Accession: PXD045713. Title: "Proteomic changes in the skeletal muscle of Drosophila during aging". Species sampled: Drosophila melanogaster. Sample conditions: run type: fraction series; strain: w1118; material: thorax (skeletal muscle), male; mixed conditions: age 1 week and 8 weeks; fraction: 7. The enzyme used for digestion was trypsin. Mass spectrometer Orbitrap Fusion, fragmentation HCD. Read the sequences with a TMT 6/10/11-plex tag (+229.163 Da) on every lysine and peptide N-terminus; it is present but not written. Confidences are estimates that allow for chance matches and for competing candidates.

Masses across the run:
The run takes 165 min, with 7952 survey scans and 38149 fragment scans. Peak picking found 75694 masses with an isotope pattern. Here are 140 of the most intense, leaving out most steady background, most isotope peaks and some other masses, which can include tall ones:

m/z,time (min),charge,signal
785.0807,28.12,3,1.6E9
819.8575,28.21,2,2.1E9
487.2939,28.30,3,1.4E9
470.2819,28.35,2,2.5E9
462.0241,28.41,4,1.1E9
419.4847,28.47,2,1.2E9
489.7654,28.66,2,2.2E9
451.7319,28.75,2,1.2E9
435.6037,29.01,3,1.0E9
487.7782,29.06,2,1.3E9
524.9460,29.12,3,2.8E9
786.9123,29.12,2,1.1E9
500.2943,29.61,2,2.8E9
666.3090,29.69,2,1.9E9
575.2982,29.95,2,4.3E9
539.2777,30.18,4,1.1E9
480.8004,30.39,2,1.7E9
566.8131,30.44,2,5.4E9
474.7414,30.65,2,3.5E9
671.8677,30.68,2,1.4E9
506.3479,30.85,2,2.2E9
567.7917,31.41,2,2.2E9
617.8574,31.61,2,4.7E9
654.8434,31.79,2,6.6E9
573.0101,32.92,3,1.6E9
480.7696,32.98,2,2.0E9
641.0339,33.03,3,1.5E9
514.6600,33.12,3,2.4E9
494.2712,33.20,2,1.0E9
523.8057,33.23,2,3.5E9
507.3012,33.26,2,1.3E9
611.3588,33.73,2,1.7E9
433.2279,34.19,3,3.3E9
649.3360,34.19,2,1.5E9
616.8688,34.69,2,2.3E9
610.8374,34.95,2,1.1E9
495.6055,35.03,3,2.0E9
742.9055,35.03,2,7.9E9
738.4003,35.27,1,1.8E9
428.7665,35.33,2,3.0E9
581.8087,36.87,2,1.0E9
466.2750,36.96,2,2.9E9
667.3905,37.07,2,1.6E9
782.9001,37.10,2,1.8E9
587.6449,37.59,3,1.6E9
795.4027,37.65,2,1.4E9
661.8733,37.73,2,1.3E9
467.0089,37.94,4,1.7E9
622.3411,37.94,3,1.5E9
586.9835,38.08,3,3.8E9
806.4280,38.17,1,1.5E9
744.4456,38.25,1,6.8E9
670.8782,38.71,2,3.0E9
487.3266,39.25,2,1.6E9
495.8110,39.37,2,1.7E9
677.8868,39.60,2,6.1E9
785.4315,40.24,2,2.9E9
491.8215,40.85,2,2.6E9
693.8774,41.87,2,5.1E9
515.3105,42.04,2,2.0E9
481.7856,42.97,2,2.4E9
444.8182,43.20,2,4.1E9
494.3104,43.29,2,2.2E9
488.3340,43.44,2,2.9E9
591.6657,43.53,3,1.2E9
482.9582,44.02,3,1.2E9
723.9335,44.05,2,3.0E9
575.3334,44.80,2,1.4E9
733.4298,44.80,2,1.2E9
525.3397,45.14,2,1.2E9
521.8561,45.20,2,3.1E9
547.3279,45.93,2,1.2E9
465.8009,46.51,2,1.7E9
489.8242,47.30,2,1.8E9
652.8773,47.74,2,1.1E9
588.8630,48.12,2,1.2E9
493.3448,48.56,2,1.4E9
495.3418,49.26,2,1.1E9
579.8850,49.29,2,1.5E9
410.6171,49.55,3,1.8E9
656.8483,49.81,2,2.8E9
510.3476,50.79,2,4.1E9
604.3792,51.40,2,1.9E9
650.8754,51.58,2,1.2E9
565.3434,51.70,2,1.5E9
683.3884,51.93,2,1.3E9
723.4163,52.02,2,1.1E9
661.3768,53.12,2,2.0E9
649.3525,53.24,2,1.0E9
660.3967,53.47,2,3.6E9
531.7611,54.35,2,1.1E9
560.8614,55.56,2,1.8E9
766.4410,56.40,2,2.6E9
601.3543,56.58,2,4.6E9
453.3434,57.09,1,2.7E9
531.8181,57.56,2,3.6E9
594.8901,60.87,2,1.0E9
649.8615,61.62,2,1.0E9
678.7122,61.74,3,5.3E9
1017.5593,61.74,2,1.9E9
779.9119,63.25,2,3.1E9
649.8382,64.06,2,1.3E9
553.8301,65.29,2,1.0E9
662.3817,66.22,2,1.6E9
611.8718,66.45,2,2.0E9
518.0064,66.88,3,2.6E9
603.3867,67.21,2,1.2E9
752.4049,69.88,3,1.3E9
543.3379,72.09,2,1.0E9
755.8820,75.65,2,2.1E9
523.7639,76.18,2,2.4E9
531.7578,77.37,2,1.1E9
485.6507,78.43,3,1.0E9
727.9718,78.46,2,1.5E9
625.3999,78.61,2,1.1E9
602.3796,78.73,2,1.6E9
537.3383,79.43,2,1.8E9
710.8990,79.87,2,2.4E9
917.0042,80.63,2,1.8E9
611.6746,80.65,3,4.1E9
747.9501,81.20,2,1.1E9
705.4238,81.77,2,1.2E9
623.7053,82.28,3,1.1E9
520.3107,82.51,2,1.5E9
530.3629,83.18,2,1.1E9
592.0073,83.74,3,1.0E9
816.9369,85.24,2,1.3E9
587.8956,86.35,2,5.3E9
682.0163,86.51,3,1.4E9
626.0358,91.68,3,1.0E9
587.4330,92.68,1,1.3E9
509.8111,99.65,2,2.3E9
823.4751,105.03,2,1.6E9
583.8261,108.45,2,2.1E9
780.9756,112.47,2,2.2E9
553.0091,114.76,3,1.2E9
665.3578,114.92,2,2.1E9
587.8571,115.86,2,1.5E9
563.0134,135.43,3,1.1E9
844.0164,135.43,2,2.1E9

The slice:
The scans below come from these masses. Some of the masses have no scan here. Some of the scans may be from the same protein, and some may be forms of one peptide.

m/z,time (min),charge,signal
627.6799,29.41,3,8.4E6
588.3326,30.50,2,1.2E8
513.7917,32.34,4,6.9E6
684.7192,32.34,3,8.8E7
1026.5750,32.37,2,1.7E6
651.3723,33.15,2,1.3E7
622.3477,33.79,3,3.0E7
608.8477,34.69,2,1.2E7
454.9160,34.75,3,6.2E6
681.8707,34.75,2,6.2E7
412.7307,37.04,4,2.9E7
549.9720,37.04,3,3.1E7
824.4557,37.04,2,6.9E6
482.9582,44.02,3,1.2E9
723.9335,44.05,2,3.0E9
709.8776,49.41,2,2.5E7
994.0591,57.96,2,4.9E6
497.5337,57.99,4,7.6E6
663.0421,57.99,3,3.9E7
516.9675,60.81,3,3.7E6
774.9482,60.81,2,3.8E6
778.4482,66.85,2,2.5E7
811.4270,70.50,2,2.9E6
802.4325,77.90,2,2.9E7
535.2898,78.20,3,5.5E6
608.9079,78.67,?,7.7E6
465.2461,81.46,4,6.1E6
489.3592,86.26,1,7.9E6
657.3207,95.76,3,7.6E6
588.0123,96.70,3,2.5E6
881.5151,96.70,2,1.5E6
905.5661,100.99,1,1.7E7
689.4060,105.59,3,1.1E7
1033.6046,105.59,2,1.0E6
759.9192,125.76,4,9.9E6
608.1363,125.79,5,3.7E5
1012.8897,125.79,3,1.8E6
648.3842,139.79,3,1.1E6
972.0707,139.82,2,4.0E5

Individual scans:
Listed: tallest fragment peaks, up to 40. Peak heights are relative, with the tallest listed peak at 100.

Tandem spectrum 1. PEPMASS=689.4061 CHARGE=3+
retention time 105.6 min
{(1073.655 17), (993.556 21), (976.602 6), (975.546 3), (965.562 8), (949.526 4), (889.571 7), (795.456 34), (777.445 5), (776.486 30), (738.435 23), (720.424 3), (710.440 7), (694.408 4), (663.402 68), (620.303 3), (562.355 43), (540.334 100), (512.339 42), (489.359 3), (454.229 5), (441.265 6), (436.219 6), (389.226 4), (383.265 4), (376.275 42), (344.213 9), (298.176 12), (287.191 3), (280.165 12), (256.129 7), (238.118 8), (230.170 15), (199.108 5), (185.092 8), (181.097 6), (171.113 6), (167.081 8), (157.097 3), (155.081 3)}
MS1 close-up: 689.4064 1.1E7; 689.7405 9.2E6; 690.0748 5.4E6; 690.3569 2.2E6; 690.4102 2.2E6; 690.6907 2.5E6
Fragment annotation: int GP at 155.081, int PS-28 at 157.097, int PS-18 at 167.081, int PT-28 at 171.113, int PT-18 at 181.097, int PS at 185.092, int PT at 199.108, cleaved tag at 230.170, int PTG-18 at 238.118, int PTG at 256.129, int VPT-18 at 280.165, b1 at 287.191, int VPT at 298.176, b2 at 344.213, y1 at 376.275, b3 at 441.265, int PTGPT at 454.229, a4 at 512.339, b4 at 540.334, y2 at 562.355, y3 at 663.402, a6 at 710.440, b6-18 at 720.424, b6 at 738.435, y4 at 776.486, b7-18 at 777.445, b7 at 795.456, y5 at 889.571, a9 at 965.562, b9-18 at 975.546, y6 at 976.602, b9 at 993.556, y7 at 1073.655
Match: GGPVPTGPTPSLITWK [high]
Protein: Protein I'm not dead yet (Indy, Q9VVT2)

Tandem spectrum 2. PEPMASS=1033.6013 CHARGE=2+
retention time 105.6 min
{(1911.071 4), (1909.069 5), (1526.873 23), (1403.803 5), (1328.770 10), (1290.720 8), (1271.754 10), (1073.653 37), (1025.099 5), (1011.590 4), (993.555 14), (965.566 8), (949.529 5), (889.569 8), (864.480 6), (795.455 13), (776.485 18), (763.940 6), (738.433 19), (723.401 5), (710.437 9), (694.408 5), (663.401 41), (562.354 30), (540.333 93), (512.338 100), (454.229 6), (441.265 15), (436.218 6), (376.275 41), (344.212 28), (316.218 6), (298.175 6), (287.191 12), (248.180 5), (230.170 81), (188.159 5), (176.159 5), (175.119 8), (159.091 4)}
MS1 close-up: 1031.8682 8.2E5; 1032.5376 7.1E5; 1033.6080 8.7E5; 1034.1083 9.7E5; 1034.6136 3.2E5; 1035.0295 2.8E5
The same neutral mass as scan 1, at another charge and at about the same time. Recurring here: scan 1's b7, b9, y1, y2, y3, y4, y5 and y7.
Fragment annotation: Imm-W at 159.091, cleaved tag at 230.170, b1 at 287.191, int VPT at 298.175, a2 at 316.218, b2 at 344.212, y1 at 376.275, b3 at 441.265, int PTGPT at 454.229, a4 at 512.338, b4 at 540.333, y2 at 562.354, y3 at 663.401, a6 at 710.437, b6 at 738.433, y12(2+) at 763.940, y4 at 776.485, b7 at 795.455, y5 at 889.569, a9 at 965.566, b9 at 993.555, parent-17(2+) at 1025.099, y7 at 1073.653, y9 at 1271.754, b12 at 1290.720, y10 at 1328.770, b13 at 1403.803, y12 at 1526.873
Match: GGPVPTGPTPSLITWK [high]
Protein: Protein I'm not dead yet (Indy, Q9VVT2)

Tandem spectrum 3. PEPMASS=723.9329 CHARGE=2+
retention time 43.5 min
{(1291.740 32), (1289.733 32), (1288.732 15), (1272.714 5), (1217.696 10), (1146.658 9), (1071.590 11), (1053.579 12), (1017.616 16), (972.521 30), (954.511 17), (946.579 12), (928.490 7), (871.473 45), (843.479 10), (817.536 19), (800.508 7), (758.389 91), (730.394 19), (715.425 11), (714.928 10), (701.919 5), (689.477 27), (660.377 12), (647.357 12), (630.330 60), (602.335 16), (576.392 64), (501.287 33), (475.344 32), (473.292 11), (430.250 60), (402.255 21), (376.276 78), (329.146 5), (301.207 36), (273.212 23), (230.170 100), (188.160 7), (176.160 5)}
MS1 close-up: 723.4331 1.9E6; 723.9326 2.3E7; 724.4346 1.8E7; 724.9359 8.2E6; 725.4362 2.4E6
Fragment annotation: cleaved tag at 230.170, a1 at 273.212, b1 at 301.207, int AEQ at 329.146, y1 at 376.276, a2 at 402.255, b2 at 430.250, a3 at 473.292, y2 at 475.344, b3 at 501.287, y3 at 576.392, a4 at 602.335, b4 at 630.330, y4 at 689.477, parent-18(2+) at 714.928, parent-17(2+) at 715.425, a5 at 730.394, b5 at 758.389, y5-17 at 800.508, y5 at 817.536, a6 at 843.479, b6 at 871.473, y6 at 946.579, b7-18 at 954.511, b7 at 972.521, y7 at 1017.616, b8-18 at 1053.579, b8 at 1071.590, y8 at 1146.658
Match: AEAEQITVK [high]
Protein: Cytochrome c1, heme protein, mitochondrial (Cyt-c1, Q9VRL0)

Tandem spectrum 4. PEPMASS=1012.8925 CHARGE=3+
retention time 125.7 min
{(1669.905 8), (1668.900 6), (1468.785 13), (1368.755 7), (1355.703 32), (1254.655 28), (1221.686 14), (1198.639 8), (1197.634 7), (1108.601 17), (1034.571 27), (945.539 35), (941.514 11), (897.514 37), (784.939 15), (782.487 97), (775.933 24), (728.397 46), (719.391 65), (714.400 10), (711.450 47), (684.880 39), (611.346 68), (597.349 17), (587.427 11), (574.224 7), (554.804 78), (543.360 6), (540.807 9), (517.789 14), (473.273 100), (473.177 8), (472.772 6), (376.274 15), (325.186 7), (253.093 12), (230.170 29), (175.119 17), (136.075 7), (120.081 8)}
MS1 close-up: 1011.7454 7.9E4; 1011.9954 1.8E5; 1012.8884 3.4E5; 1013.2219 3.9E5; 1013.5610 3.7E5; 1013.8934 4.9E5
Fragment annotation: Imm-F at 120.081, Imm-Y at 136.075, y1 at 175.119, cleaved tag at 230.170, int HD at 253.093, int PAGV at 325.186, int GYHD at 473.177, b5(2+) at 473.273, y10(2+) at 517.789, y5 at 543.360, b6(2+) at 554.804, b1 at 587.427, b7(2+) at 611.346, b8(2+) at 684.880, y7 at 711.450, b9-18(2+) at 719.391, b9(2+) at 728.397, b10-18(2+) at 775.933, y8 at 782.487, b10(2+) at 784.939, y9 at 897.514, b5 at 945.539, y10 at 1034.571, b6 at 1108.601, y11 at 1197.634, y11+i at 1198.639, b7 at 1221.686, y12 at 1254.655, y13 at 1355.703, b8 at 1368.755, y14 at 1468.785, y16 at 1668.900, y16+i at 1669.905
Match: KGGEDYIFSLLTGYHDAPAGVVLR [high]
Protein: Cytochrome c1, heme protein, mitochondrial (Cyt-c1, Q9VRL0)

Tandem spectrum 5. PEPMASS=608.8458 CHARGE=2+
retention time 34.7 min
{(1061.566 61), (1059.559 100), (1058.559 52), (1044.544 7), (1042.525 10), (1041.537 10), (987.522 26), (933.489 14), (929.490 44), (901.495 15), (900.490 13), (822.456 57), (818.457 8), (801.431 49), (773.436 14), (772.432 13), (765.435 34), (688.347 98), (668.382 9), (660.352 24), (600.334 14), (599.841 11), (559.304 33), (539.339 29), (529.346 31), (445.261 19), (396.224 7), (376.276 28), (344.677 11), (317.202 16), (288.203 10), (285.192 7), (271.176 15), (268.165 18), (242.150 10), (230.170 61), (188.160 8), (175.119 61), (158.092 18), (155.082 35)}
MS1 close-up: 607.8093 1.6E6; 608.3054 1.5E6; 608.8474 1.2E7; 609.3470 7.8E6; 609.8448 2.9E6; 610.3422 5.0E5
Fragment annotation: y1-17 at 158.092, y1 at 175.119, cleaved tag at 230.170, int LQ at 242.150, y2-17 at 271.176, y2 at 288.203, b1 at 317.202, b2 at 445.261, y4 at 529.346, b3 at 559.304, parent-18(2+) at 599.841, parent-17(2+) at 600.334, a4 at 660.352, b4 at 688.347, y6 at 772.432, a5 at 773.436, b5 at 801.431, y7 at 900.490, a6 at 901.495, b6 at 929.490
Match: SQNELQLR [high]
Protein: LD23155p (Rbpn-5, Q9W2M0)

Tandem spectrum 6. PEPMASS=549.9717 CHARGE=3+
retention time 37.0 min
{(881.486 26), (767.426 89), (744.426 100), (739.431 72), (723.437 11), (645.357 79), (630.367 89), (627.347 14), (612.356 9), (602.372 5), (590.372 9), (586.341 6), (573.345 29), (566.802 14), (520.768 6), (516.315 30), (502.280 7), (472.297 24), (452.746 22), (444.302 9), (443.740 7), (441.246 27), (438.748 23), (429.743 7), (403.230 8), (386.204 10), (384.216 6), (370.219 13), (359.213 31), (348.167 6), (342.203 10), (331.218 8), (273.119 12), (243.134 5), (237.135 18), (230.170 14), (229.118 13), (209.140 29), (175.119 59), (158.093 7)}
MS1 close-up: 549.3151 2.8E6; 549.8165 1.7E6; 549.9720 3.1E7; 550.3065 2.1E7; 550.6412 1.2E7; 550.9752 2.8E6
Fragment annotation: y1-17 at 158.093, y1 at 175.119, int HV-28 at 209.140, int VE at 229.118, cleaved tag at 230.170, int HV at 237.135, int EL at 243.134, y2-17 at 273.119, a1 at 331.218, int VEL at 342.203, b1 at 359.213, b5(2+) at 384.216, y3-17 at 386.204, y3 at 403.230, y7(2+) at 441.246, b6-18(2+) at 443.740, a2 at 444.302, b6(2+) at 452.746, b2 at 472.297, b7(2+) at 502.280, y4 at 516.315, b8(2+) at 566.802, b3 at 573.345, a4 at 602.372, b4-18 at 612.356, y5-18 at 627.347, b4 at 630.367, y5 at 645.357, a5 at 739.431, y6 at 744.426, b5 at 767.426, y7 at 881.486
Match: EITGHHVELLDR [high]
Protein: Stretchin-Mlck, isoform U (Strn-Mlck, A0A0B4KG35)

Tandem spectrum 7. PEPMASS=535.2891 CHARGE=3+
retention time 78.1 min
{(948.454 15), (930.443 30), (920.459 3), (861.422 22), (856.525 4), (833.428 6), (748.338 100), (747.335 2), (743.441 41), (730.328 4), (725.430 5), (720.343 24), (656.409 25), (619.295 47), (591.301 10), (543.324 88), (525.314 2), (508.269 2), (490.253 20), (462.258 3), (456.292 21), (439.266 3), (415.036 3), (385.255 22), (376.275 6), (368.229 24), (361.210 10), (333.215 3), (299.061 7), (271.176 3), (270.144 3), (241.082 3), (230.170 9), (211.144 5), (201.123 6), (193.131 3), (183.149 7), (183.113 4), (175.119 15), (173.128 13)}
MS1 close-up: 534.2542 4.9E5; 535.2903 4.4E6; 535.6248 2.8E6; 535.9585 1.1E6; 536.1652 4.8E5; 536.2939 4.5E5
Fragment annotation: int LS-28 at 173.128, y1 at 175.119, int LS-18 at 183.113, int PI-28 at 183.149, y3(2+) at 193.131, int LS at 201.123, int PI at 211.144, cleaved tag at 230.170, y2-17 at 271.176, a1 at 333.215, b1 at 361.210, y3-17 at 368.229, y3 at 385.255, y4-17 at 439.266, y4 at 456.292, a2 at 462.258, b2 at 490.253, y5-18 at 525.314, y5 at 543.324, a3 at 591.301, b3 at 619.295, y6 at 656.409, a4 at 720.343, y7-18 at 725.430, b4-18 at 730.328, y7 at 743.441, b4 at 748.338, a5 at 833.428, y8 at 856.525, b5 at 861.422, a6 at 920.459, b6-18 at 930.443, b6 at 948.454
Match: MEEELSLSAPIR [high]
Protein: Stretchin-Mlck, isoform U (Strn-Mlck, A0A0B4KG35)

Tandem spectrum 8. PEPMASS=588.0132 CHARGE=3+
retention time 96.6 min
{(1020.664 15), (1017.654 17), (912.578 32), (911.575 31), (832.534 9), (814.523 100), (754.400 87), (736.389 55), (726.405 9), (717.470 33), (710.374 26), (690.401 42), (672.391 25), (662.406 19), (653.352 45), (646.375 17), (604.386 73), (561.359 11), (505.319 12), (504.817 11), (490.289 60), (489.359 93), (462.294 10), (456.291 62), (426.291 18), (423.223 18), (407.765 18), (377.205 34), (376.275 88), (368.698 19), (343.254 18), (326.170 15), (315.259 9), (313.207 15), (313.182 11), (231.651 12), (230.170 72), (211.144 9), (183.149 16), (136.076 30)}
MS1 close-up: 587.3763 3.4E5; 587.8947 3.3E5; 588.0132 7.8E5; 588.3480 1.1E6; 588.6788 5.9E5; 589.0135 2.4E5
Fragment annotation: Imm-Y at 136.076, int PL-28 at 183.149, int PL at 211.144, cleaved tag at 230.170, int PLD at 326.170, y1 at 376.275, b1 at 377.205, y5(2+) at 407.765, int PPLD at 423.223, b2-64 at 426.291, y6(2+) at 456.291, a2 at 462.294, y2 at 489.359, b2 at 490.289, y7(2+) at 504.817, y7(2+)+i at 505.319, y3 at 604.386, b3 at 653.352, b4-64 at 690.401, y4 at 717.470, a4 at 726.405, b4-18 at 736.389, b4 at 754.400, y5 at 814.523, y6 at 911.575, y6+i at 912.578
Match: M[Oxidation]IYTPPPLDIK [high]
Protein: Protein I'm not dead yet (Indy, Q9VVT2)

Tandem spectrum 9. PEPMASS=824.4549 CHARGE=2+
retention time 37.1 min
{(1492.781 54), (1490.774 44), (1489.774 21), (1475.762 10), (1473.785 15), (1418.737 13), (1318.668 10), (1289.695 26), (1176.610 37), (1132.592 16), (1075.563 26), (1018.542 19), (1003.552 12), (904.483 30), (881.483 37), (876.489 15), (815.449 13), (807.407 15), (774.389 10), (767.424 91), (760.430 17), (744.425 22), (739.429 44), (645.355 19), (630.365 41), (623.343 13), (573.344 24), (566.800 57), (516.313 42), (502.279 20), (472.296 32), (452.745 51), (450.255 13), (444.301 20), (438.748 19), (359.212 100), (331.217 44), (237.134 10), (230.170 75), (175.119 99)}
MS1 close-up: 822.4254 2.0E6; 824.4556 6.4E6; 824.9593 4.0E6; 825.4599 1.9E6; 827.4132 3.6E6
Same neutral mass as scan 6, in a different charge state and at about the same time. Shared peaks include scan 6's b6(2+), b7(2+), b8(2+), y1, y4, y5, y6 and y7.
Fragment annotation: y1 at 175.119, cleaved tag at 230.170, int HV at 237.134, a1 at 331.217, b1 at 359.212, a2 at 444.301, b6(2+) at 452.745, b2 at 472.296, b7(2+) at 502.279, y4 at 516.313, b8(2+) at 566.800, b3 at 573.344, b9(2+) at 623.343, b4 at 630.365, y5 at 645.355, a5 at 739.429, y6 at 744.425, b5 at 767.424, parent-18(2+) at 815.449, a6 at 876.489, y7 at 881.483, b6 at 904.483, b7 at 1003.552, y8 at 1018.542, y9 at 1075.563, b8 at 1132.592, y10 at 1176.610, y11 at 1289.695, b11 at 1473.785
Match: EITGHHVELLDR [high]
Protein: Stretchin-Mlck, isoform U (Strn-Mlck, A0A0B4KG35)

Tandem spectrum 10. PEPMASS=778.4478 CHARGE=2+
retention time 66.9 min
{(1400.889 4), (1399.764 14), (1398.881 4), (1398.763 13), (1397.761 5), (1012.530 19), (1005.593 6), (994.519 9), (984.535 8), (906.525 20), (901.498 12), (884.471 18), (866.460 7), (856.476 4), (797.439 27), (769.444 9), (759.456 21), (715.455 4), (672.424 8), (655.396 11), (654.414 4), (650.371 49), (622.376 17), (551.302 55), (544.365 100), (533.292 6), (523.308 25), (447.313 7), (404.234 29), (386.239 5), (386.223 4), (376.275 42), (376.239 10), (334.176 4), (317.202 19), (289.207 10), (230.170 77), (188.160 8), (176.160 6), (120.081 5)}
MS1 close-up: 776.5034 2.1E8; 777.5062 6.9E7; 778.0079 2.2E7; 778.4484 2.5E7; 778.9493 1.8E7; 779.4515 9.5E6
Fragment annotation: Imm-F at 120.081, cleaved tag at 230.170, a1 at 289.207, b1 at 317.202, int SFV at 334.176, a2 at 376.239, y1 at 376.275, b2-18 at 386.223, b2 at 404.234, y2 at 447.313, a3 at 523.308, b3-18 at 533.292, y3 at 544.365, b3 at 551.302, a4 at 622.376, b4 at 650.371, y4-18 at 654.414, y4-17 at 655.396, y4 at 672.424, y5 at 759.456, parent-18(2+) at 769.444, b5 at 797.439, a6 at 856.476, b6-18 at 866.460, b6 at 884.471, y6 at 906.525, a7 at 984.535, b7-18 at 994.519, y7 at 1005.593, b7 at 1012.530
Match: SSFVFSQPAK [high]
Protein: FAM172 family protein homolog CG10038 (CG10038, Q95RN0)

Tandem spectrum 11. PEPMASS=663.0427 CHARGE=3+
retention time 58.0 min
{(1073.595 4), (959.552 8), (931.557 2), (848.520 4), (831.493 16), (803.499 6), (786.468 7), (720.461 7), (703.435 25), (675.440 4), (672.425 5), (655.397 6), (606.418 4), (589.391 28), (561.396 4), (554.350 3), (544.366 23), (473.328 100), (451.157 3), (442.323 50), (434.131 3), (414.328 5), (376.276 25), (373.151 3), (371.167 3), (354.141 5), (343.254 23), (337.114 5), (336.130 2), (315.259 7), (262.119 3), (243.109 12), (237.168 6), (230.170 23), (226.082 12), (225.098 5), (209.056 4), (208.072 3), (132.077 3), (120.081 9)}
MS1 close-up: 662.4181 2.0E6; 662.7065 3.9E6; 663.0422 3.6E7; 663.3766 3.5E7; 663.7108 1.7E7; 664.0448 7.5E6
Fragment annotation: Imm-F at 120.081, cleaved tag at 230.170, y2(2+) at 237.168, int NQ at 243.109, int FN at 262.119, a1 at 315.259, b1 at 343.254, int NQQ at 371.167, y1 at 376.276, a2 at 414.328, b2 at 442.323, y2 at 473.328, y3 at 544.366, a3 at 561.396, b3 at 589.391, y4-17 at 655.397, y4 at 672.425, a4 at 675.440, b4 at 703.435, y5 at 786.468, a5 at 803.499, b5 at 831.493, a6 at 931.557, b6 at 959.552, b7 at 1073.595
Match: LVFNQQNQNQAPK [high]
Protein: Stretchin-Mlck, isoform U (Strn-Mlck, A0A0B4KG35)

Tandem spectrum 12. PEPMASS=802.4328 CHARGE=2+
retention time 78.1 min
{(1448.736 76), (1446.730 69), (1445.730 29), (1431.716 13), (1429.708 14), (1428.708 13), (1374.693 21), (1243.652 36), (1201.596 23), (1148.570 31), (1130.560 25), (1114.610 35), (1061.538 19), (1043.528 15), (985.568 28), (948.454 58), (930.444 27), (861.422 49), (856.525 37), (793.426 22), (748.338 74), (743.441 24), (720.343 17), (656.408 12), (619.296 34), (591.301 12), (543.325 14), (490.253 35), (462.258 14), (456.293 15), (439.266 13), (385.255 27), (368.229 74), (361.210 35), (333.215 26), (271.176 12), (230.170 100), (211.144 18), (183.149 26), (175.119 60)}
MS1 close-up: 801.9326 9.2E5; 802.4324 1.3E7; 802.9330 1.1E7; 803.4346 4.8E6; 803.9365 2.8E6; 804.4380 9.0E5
The same neutral mass as scan 7, in a different charge state and at about the same time. Shared peaks include scan 7's b6, y1, y3, y4, y5, y6, y7 and y8.
Fragment annotation: y1 at 175.119, int PI-28 at 183.149, int PI at 211.144, cleaved tag at 230.170, y2-17 at 271.176, a1 at 333.215, b1 at 361.210, y3-17 at 368.229, y3 at 385.255, y4-17 at 439.266, y4 at 456.293, a2 at 462.258, b2 at 490.253, y5 at 543.325, a3 at 591.301, b3 at 619.296, y6 at 656.408, a4 at 720.343, y7 at 743.441, b4 at 748.338, parent-18(2+) at 793.426, y8 at 856.525, b5 at 861.422, b6-18 at 930.444, b6 at 948.454, y9 at 985.568, b7-18 at 1043.528, b7 at 1061.538, y10 at 1114.610, b8-18 at 1130.560, b8 at 1148.570, b9-18 at 1201.596, y11 at 1243.652
Match: MEEELSLSAPIR [high]
Protein: Stretchin-Mlck, isoform U (Strn-Mlck, A0A0B4KG35)

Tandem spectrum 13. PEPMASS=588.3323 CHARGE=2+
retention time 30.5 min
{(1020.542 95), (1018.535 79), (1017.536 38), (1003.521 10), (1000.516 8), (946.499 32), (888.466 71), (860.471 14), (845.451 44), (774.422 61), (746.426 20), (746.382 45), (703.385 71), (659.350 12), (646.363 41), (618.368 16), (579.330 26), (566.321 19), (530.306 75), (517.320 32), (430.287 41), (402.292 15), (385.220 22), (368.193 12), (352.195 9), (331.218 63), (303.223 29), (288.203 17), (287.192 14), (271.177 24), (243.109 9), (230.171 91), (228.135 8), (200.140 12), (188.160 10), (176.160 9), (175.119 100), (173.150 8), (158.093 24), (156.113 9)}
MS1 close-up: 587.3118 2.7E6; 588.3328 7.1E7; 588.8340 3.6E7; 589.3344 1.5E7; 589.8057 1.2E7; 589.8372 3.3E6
Fragment annotation: y1-17 at 158.093, y1 at 175.119, int NL-28 at 200.140, int NL at 228.135, cleaved tag at 230.171, int GAN at 243.109, y2-17 at 271.177, y2 at 288.203, a1 at 303.223, b1 at 331.218, y3-17 at 385.220, a2 at 402.292, b2 at 430.287, b3 at 517.320, y5 at 530.306, parent-18(2+) at 579.330, a4 at 618.368, b4 at 646.363, y6 at 659.350, b5 at 703.385, y7 at 746.382, a6 at 746.426, b6 at 774.422, y8 at 845.451, a7 at 860.471, b7 at 888.466
Match: TVSEGANLR [high]
Protein: Stretchin-Mlck, isoform U (Strn-Mlck, A0A0B4KG35)

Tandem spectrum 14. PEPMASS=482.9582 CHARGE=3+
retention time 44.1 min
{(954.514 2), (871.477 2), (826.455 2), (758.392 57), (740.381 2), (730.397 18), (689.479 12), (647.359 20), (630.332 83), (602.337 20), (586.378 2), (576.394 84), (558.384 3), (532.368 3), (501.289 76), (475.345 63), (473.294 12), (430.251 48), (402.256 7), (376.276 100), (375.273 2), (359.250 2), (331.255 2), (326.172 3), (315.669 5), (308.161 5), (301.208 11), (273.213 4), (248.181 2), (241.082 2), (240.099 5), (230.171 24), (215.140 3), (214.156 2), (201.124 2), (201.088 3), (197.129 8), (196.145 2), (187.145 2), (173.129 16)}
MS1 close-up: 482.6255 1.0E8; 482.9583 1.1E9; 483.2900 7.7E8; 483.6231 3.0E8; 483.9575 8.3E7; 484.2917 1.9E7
The same neutral mass as scan 3, at another charge. Shared peaks include scan 3's b3, b4, b5, b6, y1, y2, y3 and y4.
Fragment annotation: int TV-28 at 173.129, int IT-28 at 187.145, int IT-18 at 197.129, int EA at 201.088, int TV at 201.124, int IT at 215.140, cleaved tag at 230.171, a1 at 273.213, b1 at 301.208, y1-17 at 359.250, y1 at 376.276, a2 at 402.256, b2 at 430.251, a3 at 473.294, y2 at 475.345, b3 at 501.289, y3-18 at 558.384, y3 at 576.394, a4 at 602.337, b4 at 630.332, y4 at 689.479, a5 at 730.397, b5-18 at 740.381, b5 at 758.392, b6 at 871.477, b7-18 at 954.514
Match: AEAEQITVK [high]
Protein: Cytochrome c1, heme protein, mitochondrial (Cyt-c1, Q9VRL0)

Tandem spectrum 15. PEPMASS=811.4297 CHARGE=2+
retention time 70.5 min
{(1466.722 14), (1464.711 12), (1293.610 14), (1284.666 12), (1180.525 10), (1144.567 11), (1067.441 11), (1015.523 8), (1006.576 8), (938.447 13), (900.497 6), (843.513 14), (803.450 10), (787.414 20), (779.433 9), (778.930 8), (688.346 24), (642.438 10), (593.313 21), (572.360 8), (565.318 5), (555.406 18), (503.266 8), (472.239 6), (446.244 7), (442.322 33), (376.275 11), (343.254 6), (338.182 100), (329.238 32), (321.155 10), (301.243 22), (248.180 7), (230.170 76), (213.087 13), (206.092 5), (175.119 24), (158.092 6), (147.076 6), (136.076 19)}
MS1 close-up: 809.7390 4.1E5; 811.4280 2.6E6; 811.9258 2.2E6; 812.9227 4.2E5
Fragment annotation: Imm-Y at 136.076, y1-17 at 158.092, y1 at 175.119, cleaved tag at 230.170, a1 at 301.243, y2-17 at 321.155, b1 at 329.238, y2 at 338.182, b2 at 442.322, b3 at 555.406, b4 at 642.438, b6 at 843.513, b7 at 1006.576, y8 at 1067.441, y9 at 1180.525, b9 at 1284.666, y10 at 1293.610
Match: VLISSNYYDYR [fairly high]
Protein: Protein gone early (goe, Q9XZ14)

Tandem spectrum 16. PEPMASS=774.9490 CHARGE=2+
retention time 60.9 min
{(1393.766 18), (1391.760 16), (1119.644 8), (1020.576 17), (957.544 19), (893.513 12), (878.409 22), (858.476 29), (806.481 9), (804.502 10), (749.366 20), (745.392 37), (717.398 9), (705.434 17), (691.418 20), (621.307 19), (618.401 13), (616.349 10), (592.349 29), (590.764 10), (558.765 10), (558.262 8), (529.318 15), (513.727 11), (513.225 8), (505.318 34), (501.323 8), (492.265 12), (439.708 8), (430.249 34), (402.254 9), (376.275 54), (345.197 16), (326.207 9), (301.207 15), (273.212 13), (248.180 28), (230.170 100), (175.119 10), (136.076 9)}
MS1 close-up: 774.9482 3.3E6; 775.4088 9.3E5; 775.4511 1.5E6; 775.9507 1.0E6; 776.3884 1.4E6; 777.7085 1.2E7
Fragment annotation: cleaved tag at 230.170, a1 at 273.212, b1 at 301.207, y1 at 376.275, a2 at 402.254, b2 at 430.249, a3 at 501.323, y2 at 505.318, b3 at 529.318, y3 at 592.349, b4 at 616.349, y4 at 691.418, a5 at 717.398, b5 at 745.392, y5 at 804.502, b6 at 858.476, b7 at 957.544, y7 at 1020.576, y8 at 1119.644
Match: AEVSEIVSEK [high]
Protein: Stretchin-Mlck, isoform U (Strn-Mlck, A0A0B4KG35)

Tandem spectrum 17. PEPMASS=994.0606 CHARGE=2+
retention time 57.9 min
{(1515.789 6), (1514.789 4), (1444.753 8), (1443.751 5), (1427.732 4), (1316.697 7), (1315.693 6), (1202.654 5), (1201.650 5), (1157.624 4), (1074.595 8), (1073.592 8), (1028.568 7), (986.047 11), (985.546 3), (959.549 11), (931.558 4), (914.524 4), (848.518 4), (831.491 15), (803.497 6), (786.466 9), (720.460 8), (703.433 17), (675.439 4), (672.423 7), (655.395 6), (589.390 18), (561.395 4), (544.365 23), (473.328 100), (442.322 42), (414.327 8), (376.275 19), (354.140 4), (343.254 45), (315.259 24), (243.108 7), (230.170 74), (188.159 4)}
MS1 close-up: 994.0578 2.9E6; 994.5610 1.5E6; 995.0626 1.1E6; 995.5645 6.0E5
The same neutral mass as scan 11, in a different charge state and at about the same time. The peaks in common include scan 11's b5, b6, b7, y1, y2, y3, y4 and y5.
Fragment annotation: cleaved tag at 230.170, int NQ at 243.108, a1 at 315.259, b1 at 343.254, y1 at 376.275, a2 at 414.327, b2 at 442.322, y2 at 473.328, y3 at 544.365, a3 at 561.395, b3 at 589.390, y4-17 at 655.395, y4 at 672.423, a4 at 675.439, b4 at 703.433, y5 at 786.466, a5 at 803.497, b5 at 831.491, y6 at 914.524, a6 at 931.558, b6 at 959.549, parent-17(2+) at 985.546, y7 at 1028.568, b7 at 1073.592, b7+i at 1074.595, b8 at 1201.650, b8+i at 1202.654, b9 at 1315.693, b9+i at 1316.697, b10 at 1443.751, b10+i at 1444.753, b11 at 1514.789, b11+i at 1515.789
Match: LVFNQQNQNQAPK [high]
Protein: Stretchin-Mlck, isoform U (Strn-Mlck, A0A0B4KG35)

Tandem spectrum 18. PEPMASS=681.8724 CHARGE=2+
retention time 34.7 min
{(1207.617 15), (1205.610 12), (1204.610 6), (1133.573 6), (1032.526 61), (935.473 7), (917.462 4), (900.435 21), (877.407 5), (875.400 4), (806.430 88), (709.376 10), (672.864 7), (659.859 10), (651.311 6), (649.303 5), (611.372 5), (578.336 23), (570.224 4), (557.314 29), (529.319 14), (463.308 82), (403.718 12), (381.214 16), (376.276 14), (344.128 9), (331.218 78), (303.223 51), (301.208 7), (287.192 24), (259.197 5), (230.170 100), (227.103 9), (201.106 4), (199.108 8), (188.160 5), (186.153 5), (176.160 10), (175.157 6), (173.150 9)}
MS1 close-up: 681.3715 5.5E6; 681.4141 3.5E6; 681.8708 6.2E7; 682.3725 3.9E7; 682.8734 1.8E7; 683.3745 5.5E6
Fragment annotation: int PE-28 at 199.108, int PE at 227.103, cleaved tag at 230.170, a1 at 303.223, b1 at 331.218, int PMD at 344.128, y1 at 376.276, y5(2+) at 403.718, y2 at 463.308, a3 at 529.319, b3 at 557.314, int PEPMD at 570.224, y3 at 578.336, parent-18(2+) at 672.864, y4 at 709.376, y5 at 806.430, b6 at 900.435, y6-18 at 917.462, y6 at 935.473, y7 at 1032.526
Match: TPEPMDSK [high]
Protein: Stretchin-Mlck, isoform U (Strn-Mlck, A0A0B4KG35)

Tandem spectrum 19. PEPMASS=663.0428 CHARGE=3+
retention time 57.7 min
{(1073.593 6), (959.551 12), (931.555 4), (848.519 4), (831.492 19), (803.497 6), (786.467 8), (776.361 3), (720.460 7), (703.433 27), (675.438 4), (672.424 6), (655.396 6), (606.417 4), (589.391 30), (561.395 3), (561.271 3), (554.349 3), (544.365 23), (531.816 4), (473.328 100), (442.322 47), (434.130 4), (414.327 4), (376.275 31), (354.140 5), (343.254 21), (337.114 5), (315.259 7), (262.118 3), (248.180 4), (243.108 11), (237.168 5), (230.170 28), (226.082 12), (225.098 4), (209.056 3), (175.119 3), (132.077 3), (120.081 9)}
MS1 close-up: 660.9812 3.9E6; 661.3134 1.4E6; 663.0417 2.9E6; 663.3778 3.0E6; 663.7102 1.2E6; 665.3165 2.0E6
Same neutral mass as scan 17, at another charge and at about the same time. The peaks in common include that scan's b5, b6, b7, y1, y2, y3, y4 and y5.
Fragment annotation: Imm-F at 120.081, cleaved tag at 230.170, y2(2+) at 237.168, int NQ at 243.108, int FN at 262.118, a1 at 315.259, b1 at 343.254, y1 at 376.275, a2 at 414.327, b2 at 442.322, y2 at 473.328, y3 at 544.365, a3 at 561.395, b3 at 589.391, y4-17 at 655.396, y4 at 672.424, a4 at 675.438, b4 at 703.433, y5 at 786.467, a5 at 803.497, b5 at 831.492, a6 at 931.555, b6 at 959.551, b7 at 1073.593
Match: LVFNQQNQNQAPK [high]
Protein: Stretchin-Mlck, isoform U (Strn-Mlck, A0A0B4KG35)

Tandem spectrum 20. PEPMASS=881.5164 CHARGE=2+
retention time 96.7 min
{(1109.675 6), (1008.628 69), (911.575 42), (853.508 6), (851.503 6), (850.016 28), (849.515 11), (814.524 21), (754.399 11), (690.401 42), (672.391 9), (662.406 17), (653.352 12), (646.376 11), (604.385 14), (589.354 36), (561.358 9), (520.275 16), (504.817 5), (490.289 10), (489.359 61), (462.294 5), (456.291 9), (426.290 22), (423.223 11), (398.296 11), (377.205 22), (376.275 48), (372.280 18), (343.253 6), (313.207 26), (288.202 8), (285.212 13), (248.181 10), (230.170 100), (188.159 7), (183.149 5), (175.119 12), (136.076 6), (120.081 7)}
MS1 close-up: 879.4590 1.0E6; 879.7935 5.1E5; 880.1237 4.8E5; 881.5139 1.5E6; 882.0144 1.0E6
The same neutral mass as scan 8, in a different charge state and at about the same time. The peaks in common include scan 8's b4, y1, y2, y3, y5, y6, y6(2+) and y7(2+).
Fragment annotation: Imm-Y at 136.076, cleaved tag at 230.170, y1 at 376.275, b1 at 377.205, int PPLD at 423.223, b2-64 at 426.290, y6(2+) at 456.291, a2 at 462.294, y2 at 489.359, b2 at 490.289, y7(2+) at 504.817, int PPPLD at 520.275, b3-64 at 589.354, y3 at 604.385, b3 at 653.352, b4-64 at 690.401, b4 at 754.399, y5 at 814.524, parent-64(2+) at 849.515, y6 at 911.575, y7 at 1008.628, y8 at 1109.675
Match: M[Oxidation]IYTPPPLDIK [high]
Protein: Protein I'm not dead yet (Indy, Q9VVT2)

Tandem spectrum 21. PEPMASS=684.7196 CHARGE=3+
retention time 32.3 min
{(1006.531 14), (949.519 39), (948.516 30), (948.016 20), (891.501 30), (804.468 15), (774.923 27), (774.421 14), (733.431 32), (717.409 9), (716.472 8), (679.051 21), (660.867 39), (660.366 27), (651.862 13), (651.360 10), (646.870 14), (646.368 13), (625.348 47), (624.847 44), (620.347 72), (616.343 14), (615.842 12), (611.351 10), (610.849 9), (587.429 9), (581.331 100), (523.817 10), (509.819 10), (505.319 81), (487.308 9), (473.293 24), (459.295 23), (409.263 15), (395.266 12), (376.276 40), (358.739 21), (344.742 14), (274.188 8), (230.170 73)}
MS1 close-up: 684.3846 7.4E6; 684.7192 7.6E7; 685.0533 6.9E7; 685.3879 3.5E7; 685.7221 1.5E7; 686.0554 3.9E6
Fragment annotation: cleaved tag at 230.170, b2(2+) at 358.739, y1 at 376.276, b3(2+) at 409.263, b4(2+) at 473.293, y2-18 at 487.308, y2 at 505.319, b5(2+) at 523.817, b6(2+) at 581.331, b1 at 587.429, b7-18(2+) at 615.842, b7-18(2+)+i at 616.343, y3 at 620.347, b7(2+) at 624.847, b7(2+)+i at 625.348, b8-18(2+) at 651.360, b8-18(2+)+i at 651.862, b8(2+) at 660.366, b8(2+)+i at 660.867, parent-17(3+) at 679.051, b2 at 716.472, y4 at 733.431, b10(2+) at 774.421, y5 at 804.468, y6 at 891.501, y7 at 1006.531
Match: KETQTDSAIDEK [high]
Protein: Stretchin-Mlck, isoform U (Strn-Mlck, A0A0B4KG35)

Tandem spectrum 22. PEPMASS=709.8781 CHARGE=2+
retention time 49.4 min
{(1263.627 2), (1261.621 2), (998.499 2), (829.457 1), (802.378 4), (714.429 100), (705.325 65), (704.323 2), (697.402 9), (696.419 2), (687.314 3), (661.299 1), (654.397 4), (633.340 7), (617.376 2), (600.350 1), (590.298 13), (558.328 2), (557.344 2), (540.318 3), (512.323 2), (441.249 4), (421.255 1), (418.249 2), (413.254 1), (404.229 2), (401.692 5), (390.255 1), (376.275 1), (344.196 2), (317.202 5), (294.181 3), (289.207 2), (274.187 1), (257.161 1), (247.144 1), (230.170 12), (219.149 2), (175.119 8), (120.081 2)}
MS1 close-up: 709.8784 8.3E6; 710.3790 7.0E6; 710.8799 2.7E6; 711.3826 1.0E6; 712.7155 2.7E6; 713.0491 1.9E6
Fragment annotation: Imm-F at 120.081, y1 at 175.119, int VF-28 at 219.149, cleaved tag at 230.170, int VF at 247.144, y2-17 at 257.161, y2 at 274.187, a1 at 289.207, int PPV at 294.181, b1 at 317.202, int PVF at 344.196, a2 at 390.255, y3-17 at 404.229, b2 at 418.249, y3 at 421.255, int PPVF at 441.249, int PPVFV at 540.318, b4 at 590.298, y5-17 at 600.350, y5 at 617.376, b5-18 at 687.314, y6-17 at 697.402, b5 at 705.325, y6 at 714.429, b6 at 802.378, y7 at 829.457, b8 at 998.499
Match: STGDDPPVFVR [high]
Protein: Stretchin-Mlck, isoform U (Strn-Mlck, A0A0B4KG35)

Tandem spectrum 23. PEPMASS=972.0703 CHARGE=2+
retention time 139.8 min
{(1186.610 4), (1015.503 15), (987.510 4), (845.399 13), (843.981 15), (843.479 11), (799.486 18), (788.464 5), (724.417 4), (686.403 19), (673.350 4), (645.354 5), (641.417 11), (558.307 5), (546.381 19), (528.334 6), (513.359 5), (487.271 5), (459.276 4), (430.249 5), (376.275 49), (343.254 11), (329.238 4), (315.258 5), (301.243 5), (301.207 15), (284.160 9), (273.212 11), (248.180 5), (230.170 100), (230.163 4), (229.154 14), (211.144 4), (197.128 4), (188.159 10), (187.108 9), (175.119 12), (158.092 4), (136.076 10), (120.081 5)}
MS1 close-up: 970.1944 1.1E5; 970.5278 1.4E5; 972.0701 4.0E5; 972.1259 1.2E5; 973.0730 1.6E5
Fragment annotation: cleaved tag at 230.170, a1 at 273.212, b1 at 301.207, y1 at 376.275, b2 at 430.249, a3 at 459.276, b3 at 487.271, y3 at 546.381, a4 at 645.354, b4 at 673.350, b6 at 845.399, a8 at 987.510, b8 at 1015.503
Match: AEGWGDGLLGVIGLK [high]
Protein: Ectopic P granules protein 5 homolog (Epg5, Q9VE34)

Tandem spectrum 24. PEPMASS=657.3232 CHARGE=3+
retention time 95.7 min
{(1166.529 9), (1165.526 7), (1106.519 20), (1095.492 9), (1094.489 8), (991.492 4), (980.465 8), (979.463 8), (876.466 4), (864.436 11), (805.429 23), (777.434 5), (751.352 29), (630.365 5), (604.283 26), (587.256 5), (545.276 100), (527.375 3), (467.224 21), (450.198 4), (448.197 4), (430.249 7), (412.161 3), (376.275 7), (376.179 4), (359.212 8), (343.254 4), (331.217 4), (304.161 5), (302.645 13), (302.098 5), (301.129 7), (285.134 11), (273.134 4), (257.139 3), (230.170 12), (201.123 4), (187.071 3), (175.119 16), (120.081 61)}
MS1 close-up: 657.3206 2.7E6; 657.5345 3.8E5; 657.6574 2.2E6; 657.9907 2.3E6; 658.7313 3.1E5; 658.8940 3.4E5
Fragment annotation: Imm-F at 120.081, y1 at 175.119, int AD at 187.071, cleaved tag at 230.170, int FH-28 at 257.139, int HY-28 at 273.134, int FH at 285.134, int HY at 301.129, int ADD at 302.098, y4(2+) at 302.645, y2 at 304.161, a1 at 331.217, b1 at 359.212, y5(2+) at 376.179, b2 at 430.249, int FHY at 448.197, y3-17 at 450.198, y3 at 467.224, b3 at 545.276, y4-17 at 587.256, y4 at 604.283, y5 at 751.352, a5 at 777.434, b5 at 805.429, y6 at 864.436, b6 at 876.466, y7 at 979.463, y7+i at 980.465, b7 at 991.492, y8 at 1094.489, y8+i at 1095.492, b8 at 1106.519, y9 at 1165.526, y9+i at 1166.529
Match: EADLFADDIFHYER [high]
Protein: Protein gone early (goe, Q9XZ14)

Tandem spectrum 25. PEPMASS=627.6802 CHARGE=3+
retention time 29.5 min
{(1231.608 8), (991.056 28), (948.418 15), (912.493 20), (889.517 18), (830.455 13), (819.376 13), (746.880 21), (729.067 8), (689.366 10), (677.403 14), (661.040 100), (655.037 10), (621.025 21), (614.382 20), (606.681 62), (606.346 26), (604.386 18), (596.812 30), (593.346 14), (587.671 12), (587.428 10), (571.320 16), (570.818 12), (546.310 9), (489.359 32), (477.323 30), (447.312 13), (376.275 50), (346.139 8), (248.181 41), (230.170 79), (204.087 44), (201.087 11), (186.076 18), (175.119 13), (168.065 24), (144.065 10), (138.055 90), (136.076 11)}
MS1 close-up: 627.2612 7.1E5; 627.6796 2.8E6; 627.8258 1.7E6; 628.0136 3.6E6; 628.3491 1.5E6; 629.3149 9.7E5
Fragment annotation: cleaved tag at 230.170, y1 at 376.275, y2 at 447.312, b1 at 587.428, parent-64(3+) at 606.346, y4 at 677.403
Match: KPEEM[Oxidation]DTEAK [fairly high]
Protein: Stretchin-Mlck, isoform U (Strn-Mlck, A0A0B4KG35)

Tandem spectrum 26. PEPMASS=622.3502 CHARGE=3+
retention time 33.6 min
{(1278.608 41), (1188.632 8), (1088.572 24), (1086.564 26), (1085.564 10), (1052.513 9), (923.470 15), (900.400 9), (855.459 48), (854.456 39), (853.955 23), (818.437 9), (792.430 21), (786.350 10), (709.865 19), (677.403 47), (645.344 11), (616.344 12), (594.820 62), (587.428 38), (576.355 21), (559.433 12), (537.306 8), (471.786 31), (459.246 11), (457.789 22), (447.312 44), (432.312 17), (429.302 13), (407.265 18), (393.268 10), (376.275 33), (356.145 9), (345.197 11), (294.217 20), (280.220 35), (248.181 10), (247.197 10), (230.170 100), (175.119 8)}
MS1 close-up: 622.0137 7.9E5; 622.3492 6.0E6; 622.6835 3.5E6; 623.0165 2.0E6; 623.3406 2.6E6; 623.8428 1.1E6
Against scan 25, the neutral mass is about 15.99 Da lighter. Recurring here: that scan's b1, y1, y2 and y4.
Fragment annotation: cleaved tag at 230.170, b1(2+) at 294.217, int PEE at 356.145, y1 at 376.275, b3(2+) at 407.265, y2-18 at 429.302, y2 at 447.312, b4(2+) at 471.786, b5(2+) at 537.306, a1 at 559.433, y3 at 576.355, b1 at 587.428, b6(2+) at 594.820, parent-18(3+) at 616.344, b7(2+) at 645.344, y4 at 677.403, b8(2+) at 709.865, y5 at 792.430, y6 at 923.470, y7 at 1052.513, b6 at 1188.632, y9 at 1278.608
Match: KPEEMDTEAK [high]
Protein: Stretchin-Mlck, isoform U (Strn-Mlck, A0A0B4KG35)

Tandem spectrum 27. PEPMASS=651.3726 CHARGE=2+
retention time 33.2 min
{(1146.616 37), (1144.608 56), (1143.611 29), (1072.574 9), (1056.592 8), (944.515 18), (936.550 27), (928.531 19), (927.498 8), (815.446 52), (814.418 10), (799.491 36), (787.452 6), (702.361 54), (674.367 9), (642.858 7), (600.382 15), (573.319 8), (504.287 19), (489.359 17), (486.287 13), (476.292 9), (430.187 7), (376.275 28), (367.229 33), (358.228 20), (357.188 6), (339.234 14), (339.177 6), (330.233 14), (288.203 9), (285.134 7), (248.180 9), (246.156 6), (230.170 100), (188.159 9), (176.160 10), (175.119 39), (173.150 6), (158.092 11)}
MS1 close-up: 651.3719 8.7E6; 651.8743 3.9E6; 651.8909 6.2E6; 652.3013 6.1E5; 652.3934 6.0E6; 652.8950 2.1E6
Fragment annotation: y1-17 at 158.092, y1 at 175.119, cleaved tag at 230.170, y2 at 246.156, a1 at 330.233, y3-17 at 357.188, b1 at 358.228, b2 at 486.287, b3 at 573.319, y5 at 600.382, parent-17(2+) at 642.858, a4 at 674.367, b4 at 702.361, a5 at 787.452, b5 at 815.446, b6 at 928.531, y8 at 944.515, b7 at 1056.592
Match: QQSELIQAR [high]
Protein: LD23155p (Rbpn-5, Q9W2M0)

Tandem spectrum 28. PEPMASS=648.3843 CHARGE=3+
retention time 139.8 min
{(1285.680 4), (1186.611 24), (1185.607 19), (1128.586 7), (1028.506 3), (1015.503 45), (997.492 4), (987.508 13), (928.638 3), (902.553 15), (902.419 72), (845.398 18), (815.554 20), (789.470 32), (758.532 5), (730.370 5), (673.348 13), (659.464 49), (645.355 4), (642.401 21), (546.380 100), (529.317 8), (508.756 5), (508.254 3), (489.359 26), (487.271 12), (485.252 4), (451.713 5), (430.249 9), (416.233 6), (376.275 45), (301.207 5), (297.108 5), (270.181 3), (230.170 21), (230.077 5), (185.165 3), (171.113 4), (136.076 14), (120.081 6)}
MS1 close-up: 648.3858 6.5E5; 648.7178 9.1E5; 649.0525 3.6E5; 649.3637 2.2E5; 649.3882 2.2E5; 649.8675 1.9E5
The same neutral mass as scan 23, at another charge and at about the same time. Shared peaks include scan 23's b1, b2, b3, b4, b6, b8, y1 and y3.
Fragment annotation: int GL at 171.113, int GDG at 230.077, cleaved tag at 230.170, int LGV at 270.181, b1 at 301.207, y1 at 376.275, b2 at 430.249, b3 at 487.271, y2 at 489.359, y3 at 546.380, a4 at 645.355, y4 at 659.464, b4 at 673.348, b5 at 730.370, y5 at 758.532, y6 at 815.554, b6 at 845.398, b7 at 902.419, y7 at 928.638, a8 at 987.508, b8-18 at 997.492, b8 at 1015.503, b9 at 1128.586, b10 at 1185.607, b10+i at 1186.611
Match: AEGWGDGLLGVIGLK [high]
Protein: Ectopic P granules protein 5 homolog (Epg5, Q9VE34)

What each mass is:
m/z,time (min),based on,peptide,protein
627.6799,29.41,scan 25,KPEEM[Oxidation]DTEAK,Strn-Mlck
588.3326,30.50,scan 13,TVSEGANLR,Strn-Mlck
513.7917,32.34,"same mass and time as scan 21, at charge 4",KETQTDSAIDEK,Strn-Mlck
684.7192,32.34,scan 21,KETQTDSAIDEK,Strn-Mlck
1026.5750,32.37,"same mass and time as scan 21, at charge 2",KETQTDSAIDEK,Strn-Mlck
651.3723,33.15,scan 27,QQSELIQAR,Rbpn-5
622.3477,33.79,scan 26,KPEEMDTEAK,Strn-Mlck
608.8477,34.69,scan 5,SQNELQLR,Rbpn-5
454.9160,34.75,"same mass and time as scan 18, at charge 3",TPEPMDSK,Strn-Mlck
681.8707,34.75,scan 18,TPEPMDSK,Strn-Mlck
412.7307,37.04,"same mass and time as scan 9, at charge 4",EITGHHVELLDR,Strn-Mlck
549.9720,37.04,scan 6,EITGHHVELLDR,Strn-Mlck
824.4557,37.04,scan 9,EITGHHVELLDR,Strn-Mlck
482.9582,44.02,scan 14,AEAEQITVK,Cyt-c1
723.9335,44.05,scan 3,AEAEQITVK,Cyt-c1
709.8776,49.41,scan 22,STGDDPPVFVR,Strn-Mlck
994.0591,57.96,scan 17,LVFNQQNQNQAPK,Strn-Mlck
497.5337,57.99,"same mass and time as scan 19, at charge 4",LVFNQQNQNQAPK,Strn-Mlck
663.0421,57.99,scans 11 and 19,LVFNQQNQNQAPK,Strn-Mlck
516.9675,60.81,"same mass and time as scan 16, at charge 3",AEVSEIVSEK,Strn-Mlck
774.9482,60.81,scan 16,AEVSEIVSEK,Strn-Mlck
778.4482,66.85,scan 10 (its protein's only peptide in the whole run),SSFVFSQPAK,CG10038 (rests on one peptide)
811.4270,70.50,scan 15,VLISSNYYDYR,goe
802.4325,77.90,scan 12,MEEELSLSAPIR,Strn-Mlck
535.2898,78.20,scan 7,MEEELSLSAPIR,Strn-Mlck
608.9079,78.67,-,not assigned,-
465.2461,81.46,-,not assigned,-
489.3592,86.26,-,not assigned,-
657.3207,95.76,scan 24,EADLFADDIFHYER,goe
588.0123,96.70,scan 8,M[Oxidation]IYTPPPLDIK,Indy
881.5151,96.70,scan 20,M[Oxidation]IYTPPPLDIK,Indy
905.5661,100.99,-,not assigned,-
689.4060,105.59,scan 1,GGPVPTGPTPSLITWK,Indy
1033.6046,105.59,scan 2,GGPVPTGPTPSLITWK,Indy
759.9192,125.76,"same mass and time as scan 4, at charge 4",KGGEDYIFSLLTGYHDAPAGVVLR,Cyt-c1
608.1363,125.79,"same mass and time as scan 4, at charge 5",KGGEDYIFSLLTGYHDAPAGVVLR,Cyt-c1
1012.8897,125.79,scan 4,KGGEDYIFSLLTGYHDAPAGVVLR,Cyt-c1
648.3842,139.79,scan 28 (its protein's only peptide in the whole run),AEGWGDGLLGVIGLK,Epg5 (rests on one peptide)
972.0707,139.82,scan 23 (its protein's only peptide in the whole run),AEGWGDGLLGVIGLK,Epg5 (rests on one peptide)

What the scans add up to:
- Scans 1, 2, 8 and 20: 2 peptides of Protein I'm not dead yet (Indy, Q9VVT2). These scans cover residues 8-18 and 400-415 of its 590 residues.
- Scans 3, 4 and 14: 2 peptides of Cytochrome c1, heme protein, mitochondrial (Cyt-c1, Q9VRL0). These scans cover residues 128-136 and 186-209 of its 307 residues.
- Scans 5 and 27: 2 peptides of LD23155p (Rbpn-5, Q9W2M0). These scans cover residues 89-96 and 407-415 of its 647 residues.
- Scans 6, 7, 9, 11, 12, 13, 16, 17, 18, 19, 21, 22, 25 and 26: 9 peptides of Stretchin-Mlck, isoform U (Strn-Mlck, A0A0B4KG35). These scans cover residues 131-141, 526-538, 891-902, 1435-1446, 2696-2705, 3557-3566, 3672-3683, 5204-5211 and 5794-5802 of its 8255 residues.
- Scans 15 and 24: 2 peptides of Protein gone early (goe, Q9XZ14). These scans cover residues 370-383 and 670-680 of its 879 residues.